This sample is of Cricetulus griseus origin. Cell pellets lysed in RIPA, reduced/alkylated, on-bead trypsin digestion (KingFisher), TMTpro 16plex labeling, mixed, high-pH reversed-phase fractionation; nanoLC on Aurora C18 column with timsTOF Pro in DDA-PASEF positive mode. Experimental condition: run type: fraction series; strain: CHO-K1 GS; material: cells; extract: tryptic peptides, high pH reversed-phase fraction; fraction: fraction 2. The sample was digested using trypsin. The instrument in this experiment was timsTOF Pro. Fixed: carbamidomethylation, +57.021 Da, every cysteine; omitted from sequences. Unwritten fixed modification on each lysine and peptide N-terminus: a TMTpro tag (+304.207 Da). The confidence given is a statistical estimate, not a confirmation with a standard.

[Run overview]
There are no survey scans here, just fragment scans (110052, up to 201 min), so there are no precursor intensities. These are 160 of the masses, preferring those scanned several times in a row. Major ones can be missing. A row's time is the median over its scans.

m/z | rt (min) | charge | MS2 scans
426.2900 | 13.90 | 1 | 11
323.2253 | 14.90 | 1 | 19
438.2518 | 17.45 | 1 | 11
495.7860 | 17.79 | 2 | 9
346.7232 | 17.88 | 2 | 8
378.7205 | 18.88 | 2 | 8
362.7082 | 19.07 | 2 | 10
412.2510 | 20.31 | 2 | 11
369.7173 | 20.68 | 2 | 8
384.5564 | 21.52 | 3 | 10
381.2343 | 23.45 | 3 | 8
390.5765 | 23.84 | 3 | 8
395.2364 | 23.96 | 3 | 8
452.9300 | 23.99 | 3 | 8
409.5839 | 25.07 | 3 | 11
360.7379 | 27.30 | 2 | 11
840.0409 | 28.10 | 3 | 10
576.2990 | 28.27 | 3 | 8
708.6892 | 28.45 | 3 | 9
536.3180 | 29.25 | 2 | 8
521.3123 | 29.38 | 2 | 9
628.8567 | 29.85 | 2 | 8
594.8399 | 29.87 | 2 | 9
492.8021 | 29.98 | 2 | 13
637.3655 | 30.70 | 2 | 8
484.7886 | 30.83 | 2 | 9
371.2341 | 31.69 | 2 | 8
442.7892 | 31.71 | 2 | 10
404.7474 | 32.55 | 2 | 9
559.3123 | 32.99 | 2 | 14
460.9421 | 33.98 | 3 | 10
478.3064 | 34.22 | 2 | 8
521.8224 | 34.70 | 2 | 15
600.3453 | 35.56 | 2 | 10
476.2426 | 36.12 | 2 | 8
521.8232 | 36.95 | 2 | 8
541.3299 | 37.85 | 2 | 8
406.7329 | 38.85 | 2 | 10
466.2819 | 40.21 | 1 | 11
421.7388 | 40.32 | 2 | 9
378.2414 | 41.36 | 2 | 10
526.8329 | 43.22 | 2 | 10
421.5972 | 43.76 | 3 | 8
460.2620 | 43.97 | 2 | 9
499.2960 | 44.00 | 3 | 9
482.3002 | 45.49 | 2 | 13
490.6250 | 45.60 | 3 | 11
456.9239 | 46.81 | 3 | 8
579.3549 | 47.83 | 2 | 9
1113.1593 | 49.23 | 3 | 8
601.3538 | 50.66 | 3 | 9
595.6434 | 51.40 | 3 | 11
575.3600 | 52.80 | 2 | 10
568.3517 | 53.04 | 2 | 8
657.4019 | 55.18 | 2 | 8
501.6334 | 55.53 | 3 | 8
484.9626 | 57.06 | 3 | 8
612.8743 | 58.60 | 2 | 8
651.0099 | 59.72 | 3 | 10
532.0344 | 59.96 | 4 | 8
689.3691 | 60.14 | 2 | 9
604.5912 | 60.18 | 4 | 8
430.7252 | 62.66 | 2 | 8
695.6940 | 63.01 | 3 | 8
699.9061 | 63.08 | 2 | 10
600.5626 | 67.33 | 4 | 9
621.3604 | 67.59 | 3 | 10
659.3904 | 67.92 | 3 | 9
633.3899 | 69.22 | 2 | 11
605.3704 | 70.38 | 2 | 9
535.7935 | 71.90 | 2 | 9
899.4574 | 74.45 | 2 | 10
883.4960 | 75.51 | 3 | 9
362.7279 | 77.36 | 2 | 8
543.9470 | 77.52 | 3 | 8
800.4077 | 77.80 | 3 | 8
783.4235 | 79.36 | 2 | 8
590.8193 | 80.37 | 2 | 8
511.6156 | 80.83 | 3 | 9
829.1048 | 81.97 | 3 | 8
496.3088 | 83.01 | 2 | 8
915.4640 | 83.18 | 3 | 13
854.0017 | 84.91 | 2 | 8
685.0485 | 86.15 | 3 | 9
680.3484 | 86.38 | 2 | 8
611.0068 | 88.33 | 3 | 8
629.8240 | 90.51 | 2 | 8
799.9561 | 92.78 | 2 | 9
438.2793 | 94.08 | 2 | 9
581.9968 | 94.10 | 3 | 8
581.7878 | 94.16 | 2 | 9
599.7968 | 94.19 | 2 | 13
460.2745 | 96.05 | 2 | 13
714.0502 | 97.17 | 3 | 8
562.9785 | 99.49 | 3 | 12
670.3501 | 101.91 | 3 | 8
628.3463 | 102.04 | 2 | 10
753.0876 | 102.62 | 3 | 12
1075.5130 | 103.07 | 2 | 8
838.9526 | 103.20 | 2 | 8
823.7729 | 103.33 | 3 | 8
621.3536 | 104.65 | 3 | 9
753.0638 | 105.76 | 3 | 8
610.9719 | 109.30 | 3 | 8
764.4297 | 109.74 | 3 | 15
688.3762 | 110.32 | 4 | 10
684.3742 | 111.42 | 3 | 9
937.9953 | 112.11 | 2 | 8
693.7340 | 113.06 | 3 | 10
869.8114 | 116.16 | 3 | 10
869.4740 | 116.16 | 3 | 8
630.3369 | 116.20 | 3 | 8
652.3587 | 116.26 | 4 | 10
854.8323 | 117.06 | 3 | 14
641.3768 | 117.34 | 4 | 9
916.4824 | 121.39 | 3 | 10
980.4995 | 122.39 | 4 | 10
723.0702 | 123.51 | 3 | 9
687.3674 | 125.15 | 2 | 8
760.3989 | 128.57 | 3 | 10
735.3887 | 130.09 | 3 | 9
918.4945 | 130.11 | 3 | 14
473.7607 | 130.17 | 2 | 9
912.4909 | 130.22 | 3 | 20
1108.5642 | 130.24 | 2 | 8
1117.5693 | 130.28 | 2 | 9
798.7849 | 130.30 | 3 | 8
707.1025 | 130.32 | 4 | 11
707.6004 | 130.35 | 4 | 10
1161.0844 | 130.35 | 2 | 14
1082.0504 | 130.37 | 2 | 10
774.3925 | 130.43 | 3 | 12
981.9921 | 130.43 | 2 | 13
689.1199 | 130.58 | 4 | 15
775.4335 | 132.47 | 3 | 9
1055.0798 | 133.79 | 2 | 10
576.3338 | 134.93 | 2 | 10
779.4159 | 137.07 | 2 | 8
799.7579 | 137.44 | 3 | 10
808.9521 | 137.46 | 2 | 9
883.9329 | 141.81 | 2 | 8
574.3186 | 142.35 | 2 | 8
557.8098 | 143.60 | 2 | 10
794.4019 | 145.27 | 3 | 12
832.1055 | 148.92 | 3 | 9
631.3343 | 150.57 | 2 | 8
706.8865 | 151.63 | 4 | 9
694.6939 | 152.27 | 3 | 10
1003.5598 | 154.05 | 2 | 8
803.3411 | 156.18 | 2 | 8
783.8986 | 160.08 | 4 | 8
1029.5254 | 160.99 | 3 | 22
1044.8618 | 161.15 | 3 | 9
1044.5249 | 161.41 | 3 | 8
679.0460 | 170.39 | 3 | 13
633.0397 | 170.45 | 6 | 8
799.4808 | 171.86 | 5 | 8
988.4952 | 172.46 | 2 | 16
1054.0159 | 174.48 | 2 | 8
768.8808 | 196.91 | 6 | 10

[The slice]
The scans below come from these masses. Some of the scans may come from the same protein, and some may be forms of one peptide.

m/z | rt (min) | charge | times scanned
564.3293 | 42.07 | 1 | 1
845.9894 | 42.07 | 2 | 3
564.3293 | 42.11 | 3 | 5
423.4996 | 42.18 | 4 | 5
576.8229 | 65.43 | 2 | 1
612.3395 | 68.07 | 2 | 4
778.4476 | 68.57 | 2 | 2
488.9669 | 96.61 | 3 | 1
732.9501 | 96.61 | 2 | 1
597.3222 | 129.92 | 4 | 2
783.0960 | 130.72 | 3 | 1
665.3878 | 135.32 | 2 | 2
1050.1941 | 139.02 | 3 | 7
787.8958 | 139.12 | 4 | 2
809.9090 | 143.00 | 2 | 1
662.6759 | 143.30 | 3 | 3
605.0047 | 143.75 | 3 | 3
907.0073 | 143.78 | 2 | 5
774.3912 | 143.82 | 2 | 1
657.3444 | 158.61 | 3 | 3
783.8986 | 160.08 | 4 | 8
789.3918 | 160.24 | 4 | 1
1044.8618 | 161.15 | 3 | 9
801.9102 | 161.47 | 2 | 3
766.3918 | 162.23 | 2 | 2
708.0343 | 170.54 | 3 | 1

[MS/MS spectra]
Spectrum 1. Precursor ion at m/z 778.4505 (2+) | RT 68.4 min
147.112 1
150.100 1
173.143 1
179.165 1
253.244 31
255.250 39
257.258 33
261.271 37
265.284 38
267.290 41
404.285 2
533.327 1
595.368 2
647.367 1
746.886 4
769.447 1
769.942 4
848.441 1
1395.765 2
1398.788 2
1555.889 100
Sequence: VENGGSLGSK, strong, 85%
Ions assigned: b1 (404.29); b2 (533.33); y3 (595.37); b3 (647.37); precursor-H2O++ (769.45); precursor-NH3++ (769.94); b6 (848.44); precursor (1555.89)

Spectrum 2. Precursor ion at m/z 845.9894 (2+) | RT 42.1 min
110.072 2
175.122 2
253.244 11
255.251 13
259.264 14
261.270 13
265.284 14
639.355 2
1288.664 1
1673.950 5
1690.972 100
Sequence: KAEDVHEVR, strong, 90%
Ions assigned: immonium H (110.07); y1 (175.12); y5 (639.36); precursor (1690.97)

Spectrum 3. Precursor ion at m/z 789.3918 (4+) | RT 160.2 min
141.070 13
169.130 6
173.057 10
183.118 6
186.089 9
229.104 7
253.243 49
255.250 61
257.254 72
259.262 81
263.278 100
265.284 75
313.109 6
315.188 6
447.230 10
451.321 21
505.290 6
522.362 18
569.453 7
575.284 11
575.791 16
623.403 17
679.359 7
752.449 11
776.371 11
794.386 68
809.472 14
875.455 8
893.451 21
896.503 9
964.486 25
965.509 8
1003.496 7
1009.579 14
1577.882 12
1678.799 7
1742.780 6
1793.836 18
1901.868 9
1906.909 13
Sequence: AESSDVANAVLDGADCIMLSGETAK and a sodium ion in place of a proton (+21.982 Da), position not fixed by the fragments, strong, 90%
Ions assigned: y1 (451.32); b2 (505.29); y2 (522.36); y3 (623.40); b4 (679.36); y4 (752.45); b5-H2O (776.37); b5 (794.39); y5 (809.47); b6-H2O (875.46); b6 (893.45); y6 (896.50); b7 (964.49); y16++ (1003.50); y7 (1009.58); y14 (1793.84); b16 (1901.87); y15 (1906.91)

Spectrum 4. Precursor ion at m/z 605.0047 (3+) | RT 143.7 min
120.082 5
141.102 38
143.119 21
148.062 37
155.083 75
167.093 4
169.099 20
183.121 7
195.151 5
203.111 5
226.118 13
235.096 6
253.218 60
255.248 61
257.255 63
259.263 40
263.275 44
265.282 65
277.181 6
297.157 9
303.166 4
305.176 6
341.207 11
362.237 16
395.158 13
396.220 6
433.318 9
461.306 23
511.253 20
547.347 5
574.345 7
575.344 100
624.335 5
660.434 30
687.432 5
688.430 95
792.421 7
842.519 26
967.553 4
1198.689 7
Sequence: GVNLPGAAVDLPAVSE, very strong, 99%
Ions assigned: y1 (148.06); int(PGA) (226.12); y2 (235.10); int(PGAA) (297.16); b1 (362.24); a2 (433.32); b2 (461.31); int(PGAAVD) (511.25); a3 (547.35); b3 (575.34); b4 (688.43); b6 (842.52); b8-NH3 (967.55); b10 (1198.69)

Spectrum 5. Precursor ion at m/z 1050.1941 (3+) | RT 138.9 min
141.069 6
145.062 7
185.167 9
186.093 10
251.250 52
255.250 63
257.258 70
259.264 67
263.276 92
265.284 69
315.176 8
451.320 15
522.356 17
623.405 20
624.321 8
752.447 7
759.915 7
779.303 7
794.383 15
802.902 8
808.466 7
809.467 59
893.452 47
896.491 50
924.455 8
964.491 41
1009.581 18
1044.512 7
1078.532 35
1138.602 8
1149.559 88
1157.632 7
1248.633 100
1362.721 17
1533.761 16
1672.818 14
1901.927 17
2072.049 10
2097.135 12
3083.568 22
Relative to scan 3, this peptide measures about 5.98 Da lighter. Recurring here: scan 3's b7, y1, y2, y3, y4, y5, y6 and y7.
Sequence: AESSDVANAVLDGADCIM[Oxidation]LSGETAK, very strong, 99%
Ions assigned: int(SG) (145.06); y1 (451.32); y2 (522.36); y3 (623.41); y4 (752.45); b5 (794.38); y5 (809.47); b6 (893.45); y6 (896.49); b7 (964.49); y7 (1009.58); precursor-NH3+++ (1044.51); b8 (1078.53); y8-H2O (1138.60); b9 (1149.56); b10 (1248.63); b13 (1533.76); y13 (1672.82)

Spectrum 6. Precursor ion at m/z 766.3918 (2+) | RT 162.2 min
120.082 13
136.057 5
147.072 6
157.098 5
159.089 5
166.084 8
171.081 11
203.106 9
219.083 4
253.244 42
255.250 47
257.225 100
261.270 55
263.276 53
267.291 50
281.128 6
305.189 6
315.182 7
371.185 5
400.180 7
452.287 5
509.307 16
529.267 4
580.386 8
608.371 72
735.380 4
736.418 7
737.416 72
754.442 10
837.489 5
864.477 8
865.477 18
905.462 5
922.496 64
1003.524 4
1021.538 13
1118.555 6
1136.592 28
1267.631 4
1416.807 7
Sequence: FGVEQGVDMVF, very strong, 99%
Ions assigned: immonium F (120.08); y1 (166.08); int(QGVD) (400.18); b1 (452.29); b2 (509.31); a3 (580.39); b3 (608.37); b4 (737.42); b5 (865.48); b6-NH3 (905.46); b6 (922.50); b8 (1136.59); b9 (1267.63)

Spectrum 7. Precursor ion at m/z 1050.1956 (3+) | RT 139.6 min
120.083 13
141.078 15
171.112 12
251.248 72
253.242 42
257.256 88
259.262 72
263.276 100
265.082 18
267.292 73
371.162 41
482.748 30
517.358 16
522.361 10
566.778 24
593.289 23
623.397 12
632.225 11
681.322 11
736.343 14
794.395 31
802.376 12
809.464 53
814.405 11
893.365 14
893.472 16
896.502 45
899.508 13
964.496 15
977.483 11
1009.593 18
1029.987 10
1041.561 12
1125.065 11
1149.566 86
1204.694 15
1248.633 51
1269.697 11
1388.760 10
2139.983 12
The same precursor as scan 5. Recurring here: scan 5's b7, b9, b10, y2, y3, y5, y6 and y7.
Sequence: AESSDVANAVLDGADCIM[Oxidation]LSGETAK, strong, 90%
Ions assigned: y2 (522.36); y3 (623.40); b5 (794.40); y5 (809.46); y6 (896.50); b7 (964.50); y7 (1009.59); b9 (1149.57); b10 (1248.63); y9 (1269.70); b18 (2139.98)

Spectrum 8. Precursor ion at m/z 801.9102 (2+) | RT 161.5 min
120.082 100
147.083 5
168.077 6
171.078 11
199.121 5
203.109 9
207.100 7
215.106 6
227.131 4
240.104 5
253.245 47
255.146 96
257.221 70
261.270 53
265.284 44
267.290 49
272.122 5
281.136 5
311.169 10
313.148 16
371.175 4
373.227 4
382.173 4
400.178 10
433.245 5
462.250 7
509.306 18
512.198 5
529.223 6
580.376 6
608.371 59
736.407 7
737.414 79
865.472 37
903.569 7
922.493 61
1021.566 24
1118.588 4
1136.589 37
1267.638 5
Compared with scan 6, this peptide measures about 71.04 Da heavier. The peaks in common include scan 6's b2, b3, b4, b5, b6, b8 and b9.
Sequence: FGVEQGVDMVFA, very strong, 99%
Ions assigned: immonium F (120.08); int(GVD) (272.12); b2 (509.31); a3 (580.38); b3 (608.37); b4 (737.41); b5 (865.47); b6 (922.49); b7 (1021.57); b8-H2O (1118.59); b8 (1136.59); b9 (1267.64)

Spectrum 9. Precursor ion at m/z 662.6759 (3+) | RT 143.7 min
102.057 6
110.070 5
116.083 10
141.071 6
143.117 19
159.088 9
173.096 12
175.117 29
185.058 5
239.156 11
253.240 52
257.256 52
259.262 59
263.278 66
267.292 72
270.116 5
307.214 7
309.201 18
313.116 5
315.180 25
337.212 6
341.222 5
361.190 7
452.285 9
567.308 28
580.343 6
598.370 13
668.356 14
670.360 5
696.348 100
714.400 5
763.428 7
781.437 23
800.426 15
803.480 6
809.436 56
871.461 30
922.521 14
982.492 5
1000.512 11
Sequence: FDEILEASDGIM[Oxidation]VAR, strong, 90%
Ions assigned: y1 (175.12); b1 (452.29); b2 (567.31); y6-CH4SO (598.37); a3 (668.36); b3 (696.35); a4 (781.44); y8-CH4SO (800.43); b4 (809.44); y9-CH4SO (871.46); b5 (922.52)

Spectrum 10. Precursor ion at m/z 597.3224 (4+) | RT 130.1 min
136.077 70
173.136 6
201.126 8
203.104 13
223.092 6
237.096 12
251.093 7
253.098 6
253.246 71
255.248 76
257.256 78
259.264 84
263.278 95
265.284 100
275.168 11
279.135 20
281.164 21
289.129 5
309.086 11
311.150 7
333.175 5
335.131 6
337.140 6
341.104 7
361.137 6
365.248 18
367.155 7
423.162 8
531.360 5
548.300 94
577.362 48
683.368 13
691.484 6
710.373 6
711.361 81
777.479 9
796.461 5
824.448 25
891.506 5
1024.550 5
Sequence: GADYLVTEVENGGSLGS[Dehydrated]K, weak, 40%
Ions assigned: immonium Y (136.08); b3 (548.30); y3 (577.36); a4 (683.37); b4 (711.36); y5 (777.48); b5 (824.45)

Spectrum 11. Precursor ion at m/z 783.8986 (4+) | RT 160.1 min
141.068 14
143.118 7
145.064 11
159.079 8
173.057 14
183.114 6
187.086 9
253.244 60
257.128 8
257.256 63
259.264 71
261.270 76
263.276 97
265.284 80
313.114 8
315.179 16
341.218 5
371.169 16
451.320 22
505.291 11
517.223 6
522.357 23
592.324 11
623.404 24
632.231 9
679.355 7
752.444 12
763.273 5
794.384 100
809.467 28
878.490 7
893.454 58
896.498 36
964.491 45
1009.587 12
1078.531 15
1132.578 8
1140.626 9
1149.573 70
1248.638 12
Against scan 5, the neutral mass is about 16.00 Da lighter. The peaks in common include scan 5's b10, y1, y2, y3, y4, y5, y6 and y7.
Sequence: AESSDVANAVLDGADCIMLSGETAK, very strong, 99%
Ions assigned: int(DG) (173.06); y1 (451.32); b2 (505.29); y2 (522.36); b3 (592.32); y3 (623.40); b4 (679.36); y4 (752.44); b5 (794.38); y5 (809.47); y6-H2O (878.49); b6 (893.45); y6 (896.50); b7 (964.49); y7 (1009.59); b8 (1078.53); y8 (1140.63); b9 (1149.57); b10 (1248.64)

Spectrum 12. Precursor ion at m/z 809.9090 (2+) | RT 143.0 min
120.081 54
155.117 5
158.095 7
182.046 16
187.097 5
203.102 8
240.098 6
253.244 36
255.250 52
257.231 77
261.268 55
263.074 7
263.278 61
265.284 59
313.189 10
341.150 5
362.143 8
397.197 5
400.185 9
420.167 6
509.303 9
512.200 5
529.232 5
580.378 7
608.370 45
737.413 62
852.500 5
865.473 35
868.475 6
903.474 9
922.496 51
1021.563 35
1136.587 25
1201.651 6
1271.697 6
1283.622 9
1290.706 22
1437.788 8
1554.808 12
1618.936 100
Compared with scan 8, the neutral mass is about 16.00 Da heavier. The peaks in common include scan 8's b2, b3, b4, b5, b6, b7 and b8. Moved by the same mass: that scan's b9 to 1283.62.
Sequence: FGVEQGVDM[Oxidation]VFA, very strong, 99%
Ions assigned: immonium F (120.08); b2 (509.30); a3 (580.38); b3 (608.37); b4 (737.41); b5 (865.47); b6 (922.50); b7 (1021.56); b8 (1136.59); b9 (1283.62)

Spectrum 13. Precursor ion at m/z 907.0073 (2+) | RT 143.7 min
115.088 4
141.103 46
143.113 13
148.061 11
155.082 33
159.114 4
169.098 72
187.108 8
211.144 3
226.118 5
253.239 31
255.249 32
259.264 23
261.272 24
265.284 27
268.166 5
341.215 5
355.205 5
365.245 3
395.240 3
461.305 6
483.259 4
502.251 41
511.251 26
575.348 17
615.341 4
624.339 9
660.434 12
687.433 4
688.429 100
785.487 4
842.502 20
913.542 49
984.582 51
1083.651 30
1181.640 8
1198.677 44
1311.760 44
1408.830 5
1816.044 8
Same neutral mass as scan 4, at another charge and at about the same time. Recurring here: that scan's b2, b3, b4, b6, b10 and y1.
Sequence: GVNLPGAAVDLPAVSE, very strong, 99%
Ions assigned: int(PA-CO) (141.10); y1 (148.06); int(PG) (155.08); int(VS-CO) (159.11); int(PA) (169.10); int(VS) (187.11); int(LP) (211.14); int(PGA) (226.12); int(LPG) (268.17); b2 (461.31); y5 (502.25); int(PGAAVD) (511.25); b3 (575.35); y6 (615.34); a4 (660.43); b4 (688.43); b5 (785.49); b6 (842.50); b7 (913.54); b8 (984.58); b9 (1083.65); b10-NH3 (1181.64); b10 (1198.68); b11 (1311.76)

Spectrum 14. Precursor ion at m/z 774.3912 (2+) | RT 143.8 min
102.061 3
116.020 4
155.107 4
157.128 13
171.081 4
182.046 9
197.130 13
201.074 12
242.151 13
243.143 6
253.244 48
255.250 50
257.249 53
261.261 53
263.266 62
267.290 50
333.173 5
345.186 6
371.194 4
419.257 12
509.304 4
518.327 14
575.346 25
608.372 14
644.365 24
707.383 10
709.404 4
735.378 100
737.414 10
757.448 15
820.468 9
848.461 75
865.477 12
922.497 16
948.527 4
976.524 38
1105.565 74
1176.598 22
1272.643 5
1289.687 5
Against scan 6, this peptide measures about 16.00 Da heavier. Recurring here: that scan's b2, b3, b4, b5 and b6.
Sequence: FGVEQGVDM[Oxidation]VF, moderate, 65%
Ions assigned: b2 (509.30); b3 (608.37); b4 (737.41); b5 (865.48); b6 (922.50)

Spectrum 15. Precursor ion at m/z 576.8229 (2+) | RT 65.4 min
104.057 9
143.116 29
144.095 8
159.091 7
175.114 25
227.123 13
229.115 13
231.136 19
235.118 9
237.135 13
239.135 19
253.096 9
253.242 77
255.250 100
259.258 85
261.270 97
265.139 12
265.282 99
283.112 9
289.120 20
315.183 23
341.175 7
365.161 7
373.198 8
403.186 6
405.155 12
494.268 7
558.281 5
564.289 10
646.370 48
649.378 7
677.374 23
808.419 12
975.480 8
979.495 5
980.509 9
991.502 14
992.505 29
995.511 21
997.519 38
Sequence: SDGIMVAR, moderate, 80%
Ions assigned: b3 (564.29); y6 (646.37); b4 (677.37); b5 (808.42)

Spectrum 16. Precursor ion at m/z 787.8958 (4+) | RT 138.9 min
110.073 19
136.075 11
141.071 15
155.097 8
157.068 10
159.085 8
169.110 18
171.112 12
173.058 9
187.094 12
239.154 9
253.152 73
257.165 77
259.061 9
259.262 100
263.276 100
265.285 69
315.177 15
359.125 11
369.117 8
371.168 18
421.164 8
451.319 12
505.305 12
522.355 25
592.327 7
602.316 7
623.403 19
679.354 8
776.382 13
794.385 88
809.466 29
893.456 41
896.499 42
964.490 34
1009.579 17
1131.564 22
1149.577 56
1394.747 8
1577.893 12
The same neutral mass as scan 5, at another charge and at about the same time. The peaks in common include that scan's b7, b9, y1, y2, y3, y5, y6 and y7.
Sequence: AESSDVANAVLDGADCIM[Oxidation]LSGETAK, very strong, 99%
Ions assigned: y1 (451.32); y2 (522.36); b3 (592.33); y3 (623.40); b4 (679.35); b5-H2O (776.38); b5 (794.39); y5 (809.47); b6 (893.46); y6 (896.50); b7 (964.49); y7 (1009.58); b9-H2O (1131.56); b9 (1149.58)

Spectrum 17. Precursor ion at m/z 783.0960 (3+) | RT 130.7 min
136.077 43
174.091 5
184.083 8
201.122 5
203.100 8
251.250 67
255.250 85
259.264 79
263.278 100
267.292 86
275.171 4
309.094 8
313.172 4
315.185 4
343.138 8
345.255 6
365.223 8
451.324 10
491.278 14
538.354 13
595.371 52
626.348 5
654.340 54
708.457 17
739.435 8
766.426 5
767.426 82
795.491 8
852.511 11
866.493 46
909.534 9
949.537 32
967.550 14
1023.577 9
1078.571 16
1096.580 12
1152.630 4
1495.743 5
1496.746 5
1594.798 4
Sequence: ADYLVTEVENGGSLGSK, very strong, 99%
Ions assigned: immonium Y (136.08); int(VT) (201.12); y1 (451.32); b2 (491.28); y2 (538.35); y3 (595.37); y10++ (626.35); b3 (654.34); y4 (708.46); a4 (739.44); b4 (767.43); y5 (795.49); y6 (852.51); b5 (866.49); y7 (909.53); b6-H2O (949.54); b6 (967.55); y8 (1023.58); b7-H2O (1078.57); b7 (1096.58); y9 (1152.63)

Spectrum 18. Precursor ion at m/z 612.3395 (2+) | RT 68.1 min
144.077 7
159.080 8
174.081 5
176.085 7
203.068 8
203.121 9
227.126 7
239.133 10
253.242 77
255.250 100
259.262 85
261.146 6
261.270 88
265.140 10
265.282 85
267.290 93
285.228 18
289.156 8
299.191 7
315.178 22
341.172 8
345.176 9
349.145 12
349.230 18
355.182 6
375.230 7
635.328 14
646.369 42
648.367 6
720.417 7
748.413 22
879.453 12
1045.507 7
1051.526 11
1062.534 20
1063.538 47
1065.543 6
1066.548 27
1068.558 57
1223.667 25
Sequence: ASDGIMVAR, moderate, 80%
Ions assigned: y6-NH3++ (315.18); b4 (635.33); y6 (646.37); a5 (720.42); b5 (748.41); b6 (879.45); precursor (1223.67)

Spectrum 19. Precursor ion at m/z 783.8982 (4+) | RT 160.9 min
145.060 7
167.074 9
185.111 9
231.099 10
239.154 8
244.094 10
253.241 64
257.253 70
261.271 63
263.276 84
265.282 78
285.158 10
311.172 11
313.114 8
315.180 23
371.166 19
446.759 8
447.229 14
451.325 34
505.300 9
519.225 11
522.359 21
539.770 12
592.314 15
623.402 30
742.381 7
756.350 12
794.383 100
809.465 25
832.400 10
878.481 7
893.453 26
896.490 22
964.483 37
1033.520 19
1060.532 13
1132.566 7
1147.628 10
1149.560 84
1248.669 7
Same precursor as scan 11. Recurring here: scan 11's b6, b7, b9, y1, y2, y3, y5 and y6.
Sequence: AESSDVANAVLDGADCIMLSGETAK, strong, 90%
Ions assigned: int(SG) (145.06); int(ET) (231.10); int(DGA) (244.09); y1 (451.33); b2 (505.30); y2 (522.36); y3 (623.40); b5 (794.38); y5 (809.47); y6-H2O (878.48); b6 (893.45); y6 (896.49); b7 (964.48); b8-H2O (1060.53); b9-NH3 (1132.57); b9 (1149.56)

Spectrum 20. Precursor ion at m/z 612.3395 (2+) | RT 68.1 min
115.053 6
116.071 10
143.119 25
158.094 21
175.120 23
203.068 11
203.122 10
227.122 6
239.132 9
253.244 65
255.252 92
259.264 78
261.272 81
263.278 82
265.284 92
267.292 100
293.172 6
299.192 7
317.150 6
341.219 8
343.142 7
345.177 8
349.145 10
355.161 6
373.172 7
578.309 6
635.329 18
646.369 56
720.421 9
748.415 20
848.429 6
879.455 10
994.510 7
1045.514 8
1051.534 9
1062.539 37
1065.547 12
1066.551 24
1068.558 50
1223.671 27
Sequence: ASDGIMVAR, strong, 90%
Ions assigned: y1-NH3 (158.09); y1 (175.12); b3 (578.31); b4 (635.33); y6 (646.37); a5 (720.42); b5 (748.42); y8 (848.43); b6 (879.46); precursor (1223.67)

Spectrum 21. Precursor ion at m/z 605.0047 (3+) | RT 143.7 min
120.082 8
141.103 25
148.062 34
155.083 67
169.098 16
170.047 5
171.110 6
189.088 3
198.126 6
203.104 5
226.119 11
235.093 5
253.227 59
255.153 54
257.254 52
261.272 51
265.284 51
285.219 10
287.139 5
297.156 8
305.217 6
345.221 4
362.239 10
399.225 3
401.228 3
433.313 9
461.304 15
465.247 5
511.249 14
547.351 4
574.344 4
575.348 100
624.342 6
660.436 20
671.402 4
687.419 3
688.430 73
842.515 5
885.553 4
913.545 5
Same precursor as scan 4 and at about the same time. The peaks in common include that scan's b1, b2, b3, b4, b6, y1 and y2.
Sequence: GVNLPGAAVDLPAVSE, very strong, 99%
Ions assigned: y1 (148.06); int(PGA) (226.12); y2 (235.09); int(PGAA) (297.16); whole tag (305.22); b1 (362.24); int(AVDL) (399.23); a2 (433.31); b2 (461.30); int(PGAAVD) (511.25); a3 (547.35); b3 (575.35); a4 (660.44); b4-NH3 (671.40); b4 (688.43); b6 (842.52); a7 (885.55); b7 (913.55)

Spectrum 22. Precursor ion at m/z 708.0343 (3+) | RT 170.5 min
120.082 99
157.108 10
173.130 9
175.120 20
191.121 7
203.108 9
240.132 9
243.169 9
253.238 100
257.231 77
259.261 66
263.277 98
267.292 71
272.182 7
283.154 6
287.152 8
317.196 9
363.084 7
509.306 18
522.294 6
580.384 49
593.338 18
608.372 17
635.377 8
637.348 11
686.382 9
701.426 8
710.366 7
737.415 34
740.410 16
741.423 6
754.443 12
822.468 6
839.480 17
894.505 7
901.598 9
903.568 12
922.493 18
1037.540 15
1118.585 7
Compared with scan 12, this peptide measures about 503.28 Da heavier. Recurring here: scan 12's b2, b3, b4 and b6.
Sequence: FGVEQGVDM[Oxidation]VFASFIR, very strong, 99%
Ions assigned: immonium F (120.08); y1-H2O (157.11); y1 (175.12); b2 (509.31); y4 (522.29); a3 (580.38); y5 (593.34); b3 (608.37); b4 (737.42); y6 (740.41); y7 (839.48); a6 (894.51); b6 (922.49); y9-CH4SO (1037.54); b8-H2O (1118.59)

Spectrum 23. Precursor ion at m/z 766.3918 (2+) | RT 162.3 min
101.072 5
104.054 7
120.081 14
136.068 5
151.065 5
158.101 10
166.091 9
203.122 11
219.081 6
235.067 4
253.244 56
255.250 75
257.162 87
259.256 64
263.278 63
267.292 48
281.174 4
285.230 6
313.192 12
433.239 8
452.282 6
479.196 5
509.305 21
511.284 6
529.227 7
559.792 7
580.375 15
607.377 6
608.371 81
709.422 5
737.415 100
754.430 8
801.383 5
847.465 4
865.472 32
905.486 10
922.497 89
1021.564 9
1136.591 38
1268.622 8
The same precursor as scan 6 and at about the same time. The peaks in common include scan 6's b1, b2, b3, b4, b5, b6 and b8.
Sequence: FGVEQGVDMVF, very strong, 99%
Ions assigned: immonium Q (101.07); immonium M (104.05); immonium F (120.08); b1 (452.28); b2 (509.31); a3 (580.38); b3 (608.37); a4 (709.42); b4 (737.42); b5-H2O (847.47); b5 (865.47); b6 (922.50); b7 (1021.56); b8 (1136.59)

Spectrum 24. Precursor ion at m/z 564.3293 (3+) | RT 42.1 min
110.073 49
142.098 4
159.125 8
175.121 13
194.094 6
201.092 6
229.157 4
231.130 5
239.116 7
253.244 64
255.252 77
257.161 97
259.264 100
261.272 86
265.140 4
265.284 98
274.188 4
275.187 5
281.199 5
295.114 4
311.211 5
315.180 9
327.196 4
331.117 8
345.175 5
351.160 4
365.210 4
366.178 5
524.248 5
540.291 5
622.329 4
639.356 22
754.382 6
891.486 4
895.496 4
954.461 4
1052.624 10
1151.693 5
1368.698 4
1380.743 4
Sequence: KAEDVHEVR, very strong, 99%
Ions assigned: immonium H (110.07); y1 (175.12); y2-NH3 (257.16); y2 (274.19); int(VHE) (366.18); y4 (540.29); y5-NH3 (622.33); y5 (639.36); y6 (754.38); y8 (954.46); b4 (1052.62); b5 (1151.69)

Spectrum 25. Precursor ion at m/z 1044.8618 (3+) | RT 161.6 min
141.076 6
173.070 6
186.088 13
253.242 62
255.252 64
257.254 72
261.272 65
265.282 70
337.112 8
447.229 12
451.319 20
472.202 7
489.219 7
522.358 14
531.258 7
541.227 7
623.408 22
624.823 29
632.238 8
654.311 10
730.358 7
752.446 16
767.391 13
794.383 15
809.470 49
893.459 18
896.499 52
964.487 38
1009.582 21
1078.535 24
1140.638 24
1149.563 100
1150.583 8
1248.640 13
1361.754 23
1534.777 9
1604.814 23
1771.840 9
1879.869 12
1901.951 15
The same neutral mass as scan 19, at another charge. Shared peaks include scan 19's b6, b7, b9, y1, y2, y3, y5 and y6.
Sequence: AESSDVANAVLDGADCIMLSGETAK, very strong, 99%
Ions assigned: int(AN) (186.09); y1 (451.32); y2 (522.36); y3 (623.41); y4 (752.45); b5 (794.38); y5 (809.47); b6 (893.46); y6 (896.50); b7 (964.49); y7 (1009.58); b8 (1078.54); y8 (1140.64); b9 (1149.56); b10 (1248.64); b14 (1604.81); y14 (1771.84); b16 (1879.87)

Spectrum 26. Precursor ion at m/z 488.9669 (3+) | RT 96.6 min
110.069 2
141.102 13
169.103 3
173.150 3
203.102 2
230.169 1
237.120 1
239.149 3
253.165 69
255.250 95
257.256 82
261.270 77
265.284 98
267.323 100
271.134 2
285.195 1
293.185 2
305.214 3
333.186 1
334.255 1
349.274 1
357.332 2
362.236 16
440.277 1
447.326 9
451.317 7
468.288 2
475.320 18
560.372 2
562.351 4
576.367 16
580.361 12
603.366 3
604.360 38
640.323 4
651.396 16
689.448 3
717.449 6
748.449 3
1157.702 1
Sequence: GIEIPAEK, very strong, 99%
Ions assigned: whole tag (305.21); b1 (362.24); a2 (447.33); y1 (451.32); b2 (475.32); y2-H2O (562.35); a3 (576.37); y2 (580.36); b3 (604.36); y3 (651.40); a4 (689.45); b4 (717.45); y4 (748.45)

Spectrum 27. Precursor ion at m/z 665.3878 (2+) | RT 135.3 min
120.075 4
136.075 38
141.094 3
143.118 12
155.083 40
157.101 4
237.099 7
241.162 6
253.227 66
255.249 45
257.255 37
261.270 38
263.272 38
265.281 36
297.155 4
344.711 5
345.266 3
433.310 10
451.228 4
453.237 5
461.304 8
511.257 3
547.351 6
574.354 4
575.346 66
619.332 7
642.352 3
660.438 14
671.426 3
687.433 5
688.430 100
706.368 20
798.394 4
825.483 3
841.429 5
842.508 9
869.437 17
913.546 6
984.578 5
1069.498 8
Against scan 4, the neutral mass is about 483.23 Da lighter. The peaks in common include scan 4's b2, b3, b4 and b6.
Sequence: GVNLPGAAVDL, very strong, 98%
Ions assigned: int(PGAA) (297.16); a2 (433.31); b2 (461.30); a3 (547.35); b3 (575.35); y7 (642.35); a4 (660.44); b4 (688.43); b6-NH3 (825.48); b6 (842.51); b7 (913.55); b8 (984.58)

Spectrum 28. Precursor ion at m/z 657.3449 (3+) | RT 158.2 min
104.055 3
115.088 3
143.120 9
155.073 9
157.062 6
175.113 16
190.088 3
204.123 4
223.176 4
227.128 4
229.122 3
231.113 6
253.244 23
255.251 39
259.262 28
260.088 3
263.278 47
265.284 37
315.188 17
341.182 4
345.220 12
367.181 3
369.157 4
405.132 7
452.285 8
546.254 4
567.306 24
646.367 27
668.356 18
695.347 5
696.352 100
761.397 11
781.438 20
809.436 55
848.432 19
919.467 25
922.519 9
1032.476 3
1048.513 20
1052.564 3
Compared with scan 9, the neutral mass is about 15.99 Da lighter. Recurring here: that scan's b1, b2, b3, b4 and b5.
Sequence: FDEILEASDGIMVAR, very strong, 99%
Ions assigned: immonium M (104.06); int(SDG) (260.09); y3 (345.22); b1 (452.29); b2 (567.31); y6 (646.37); a3 (668.36); b3 (696.35); y7 (761.40); a4 (781.44); b4 (809.44); y8 (848.43); y9 (919.47); b5 (922.52); y10 (1048.51)

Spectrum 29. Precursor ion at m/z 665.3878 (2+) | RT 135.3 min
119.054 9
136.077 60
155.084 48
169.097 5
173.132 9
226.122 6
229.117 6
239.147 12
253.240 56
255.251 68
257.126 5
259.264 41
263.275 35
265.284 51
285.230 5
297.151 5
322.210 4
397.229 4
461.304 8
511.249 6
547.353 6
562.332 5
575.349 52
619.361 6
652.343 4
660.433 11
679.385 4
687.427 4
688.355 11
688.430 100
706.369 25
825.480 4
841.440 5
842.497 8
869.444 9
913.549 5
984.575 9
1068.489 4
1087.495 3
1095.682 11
The same precursor as scan 27 and at about the same time. Recurring here: scan 27's b2, b3, b4, b6, b7 and b8.
Sequence: GVNLPGAAVDL, very strong, 98%
Ions assigned: y2-H2O (229.12); b2 (461.30); int(PGAAVD) (511.25); a3 (547.35); b3 (575.35); a4 (660.43); b4 (688.43); b6-NH3 (825.48); b6 (842.50); b7 (913.55); b8 (984.58)

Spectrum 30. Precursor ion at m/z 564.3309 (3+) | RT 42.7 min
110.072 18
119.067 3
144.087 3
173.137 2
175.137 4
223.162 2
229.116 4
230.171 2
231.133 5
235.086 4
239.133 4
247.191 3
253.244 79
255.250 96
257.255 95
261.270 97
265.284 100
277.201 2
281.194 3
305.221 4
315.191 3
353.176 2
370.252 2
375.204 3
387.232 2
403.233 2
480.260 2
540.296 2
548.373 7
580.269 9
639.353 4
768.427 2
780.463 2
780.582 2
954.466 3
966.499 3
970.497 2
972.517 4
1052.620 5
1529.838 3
The same precursor as scan 24. Recurring here: scan 24's b4, y4, y5 and y8.
Sequence: KAEDVHEVR, strong, 90%
Ions assigned: immonium H (110.07); y3 (403.23); y4 (540.30); y5 (639.35); y8 (954.47); b4 (1052.62)

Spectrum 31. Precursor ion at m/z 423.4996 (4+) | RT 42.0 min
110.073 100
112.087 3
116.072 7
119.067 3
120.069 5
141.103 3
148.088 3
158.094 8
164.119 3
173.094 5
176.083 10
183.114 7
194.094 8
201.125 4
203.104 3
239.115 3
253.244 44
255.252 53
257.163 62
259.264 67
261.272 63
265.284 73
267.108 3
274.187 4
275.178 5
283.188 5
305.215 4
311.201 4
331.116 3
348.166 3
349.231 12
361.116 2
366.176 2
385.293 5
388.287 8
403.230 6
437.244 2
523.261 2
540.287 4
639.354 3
Same neutral mass as scan 30, at another charge. Shared peaks include that scan's y3, y4 and y5.
Sequence: KAEDVHEVR, very strong, 99%
Ions assigned: immonium H (110.07); immonium R-NH3 (112.09); y1-NH3 (158.09); y2-NH3 (257.16); y2 (274.19); whole tag (305.22); int(VHE-H2O) (348.17); int(VHE) (366.18); y3 (403.23); y4-NH3 (523.26); y4 (540.29); y5 (639.35)

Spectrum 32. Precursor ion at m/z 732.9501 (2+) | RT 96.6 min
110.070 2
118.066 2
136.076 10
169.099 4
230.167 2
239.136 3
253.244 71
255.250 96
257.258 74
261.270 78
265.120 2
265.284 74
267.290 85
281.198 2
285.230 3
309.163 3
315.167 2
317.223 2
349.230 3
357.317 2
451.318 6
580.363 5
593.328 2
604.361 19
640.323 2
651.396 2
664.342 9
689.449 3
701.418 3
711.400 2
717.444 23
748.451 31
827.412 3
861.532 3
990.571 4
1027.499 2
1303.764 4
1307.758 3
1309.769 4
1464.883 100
The same neutral mass as scan 26, at another charge and at about the same time. Recurring here: that scan's b3, b4, y1, y2, y3 and y4.
Sequence: GIEIPAEK, strong, 90%
Ions assigned: y1 (451.32); y2 (580.36); b3 (604.36); y3 (651.40); a4 (689.45); b4 (717.44); y4 (748.45); y5 (861.53); y6 (990.57); precursor (1464.88)

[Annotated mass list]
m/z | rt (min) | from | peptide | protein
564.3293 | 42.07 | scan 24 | KAEDVHEVR | Pyruvate kinase (A0A098KXC0)
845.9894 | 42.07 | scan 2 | KAEDVHEVR | Pyruvate kinase (A0A098KXC0)
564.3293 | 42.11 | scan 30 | KAEDVHEVR | Pyruvate kinase (A0A098KXC0)
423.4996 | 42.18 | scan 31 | KAEDVHEVR | Pyruvate kinase (A0A098KXC0)
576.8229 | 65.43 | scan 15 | SDGIMVAR (uncertain) | Pyruvate kinase (A0A098KXC0), if the peptide is right
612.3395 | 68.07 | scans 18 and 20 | ASDGIMVAR | Pyruvate kinase (A0A098KXC0)
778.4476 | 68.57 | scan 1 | VENGGSLGSK | Pyruvate kinase (A0A098KXC0)
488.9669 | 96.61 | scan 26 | GIEIPAEK | Pyruvate kinase (A0A098KXC0)
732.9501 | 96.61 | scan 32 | GIEIPAEK | Pyruvate kinase (A0A098KXC0)
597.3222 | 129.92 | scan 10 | GADYLVTEVENGGSLGS[Dehydrated]K (only a guess) | Pyruvate kinase (A0A098KXC0), if the peptide is right
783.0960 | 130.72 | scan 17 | ADYLVTEVENGGSLGSK | Pyruvate kinase (A0A098KXC0)
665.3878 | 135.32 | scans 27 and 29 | GVNLPGAAVDL | Pyruvate kinase (A0A098KXC0)
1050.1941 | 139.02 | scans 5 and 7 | AESSDVANAVLDGADCIM[Oxidation]LSGETAK | Pyruvate kinase (A0A098KXC0)
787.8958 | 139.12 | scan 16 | AESSDVANAVLDGADCIM[Oxidation]LSGETAK | Pyruvate kinase (A0A098KXC0)
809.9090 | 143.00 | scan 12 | FGVEQGVDM[Oxidation]VFA | Pyruvate kinase (A0A098KXC0)
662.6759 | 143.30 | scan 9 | FDEILEASDGIM[Oxidation]VAR | Pyruvate kinase (A0A098KXC0)
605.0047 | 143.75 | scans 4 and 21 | GVNLPGAAVDLPAVSE | Pyruvate kinase (A0A098KXC0)
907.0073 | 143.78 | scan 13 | GVNLPGAAVDLPAVSE | Pyruvate kinase (A0A098KXC0)
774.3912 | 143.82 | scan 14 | FGVEQGVDM[Oxidation]VF (uncertain) | Pyruvate kinase (A0A098KXC0), if the peptide is right
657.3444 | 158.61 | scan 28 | FDEILEASDGIMVAR | Pyruvate kinase (A0A098KXC0)
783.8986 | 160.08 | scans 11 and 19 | AESSDVANAVLDGADCIMLSGETAK | Pyruvate kinase (A0A098KXC0)
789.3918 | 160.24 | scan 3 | AESSDVANAVLDGADCIMLSGETAK with a sodium ion in place of a proton (+21.982 Da); the site is not settled | Pyruvate kinase (A0A098KXC0)
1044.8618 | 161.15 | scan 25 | AESSDVANAVLDGADCIMLSGETAK | Pyruvate kinase (A0A098KXC0)
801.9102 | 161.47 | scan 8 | FGVEQGVDMVFA | Pyruvate kinase (A0A098KXC0)
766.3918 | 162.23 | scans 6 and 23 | FGVEQGVDMVF | Pyruvate kinase (A0A098KXC0)
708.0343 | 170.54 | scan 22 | FGVEQGVDM[Oxidation]VFASFIR | Pyruvate kinase (A0A098KXC0)

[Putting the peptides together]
- Scans 1, 2, 3, 4, 5, 6, 7, 8, 9, 11, 12, 13, 16, 17, 19, 20, 21, 22, 23, 24, 25, 26, 27, 28, 29, 30, 31 and 32: 12 peptides of Pyruvate kinase (H671_4g13041, A0A098KXC0). These scans cover residues 296-312, 314-329, 337-361, 386-400, 404-411 and 476-500 of its 745 residues. Scans 10, 14, 15 and 18 may belong here too.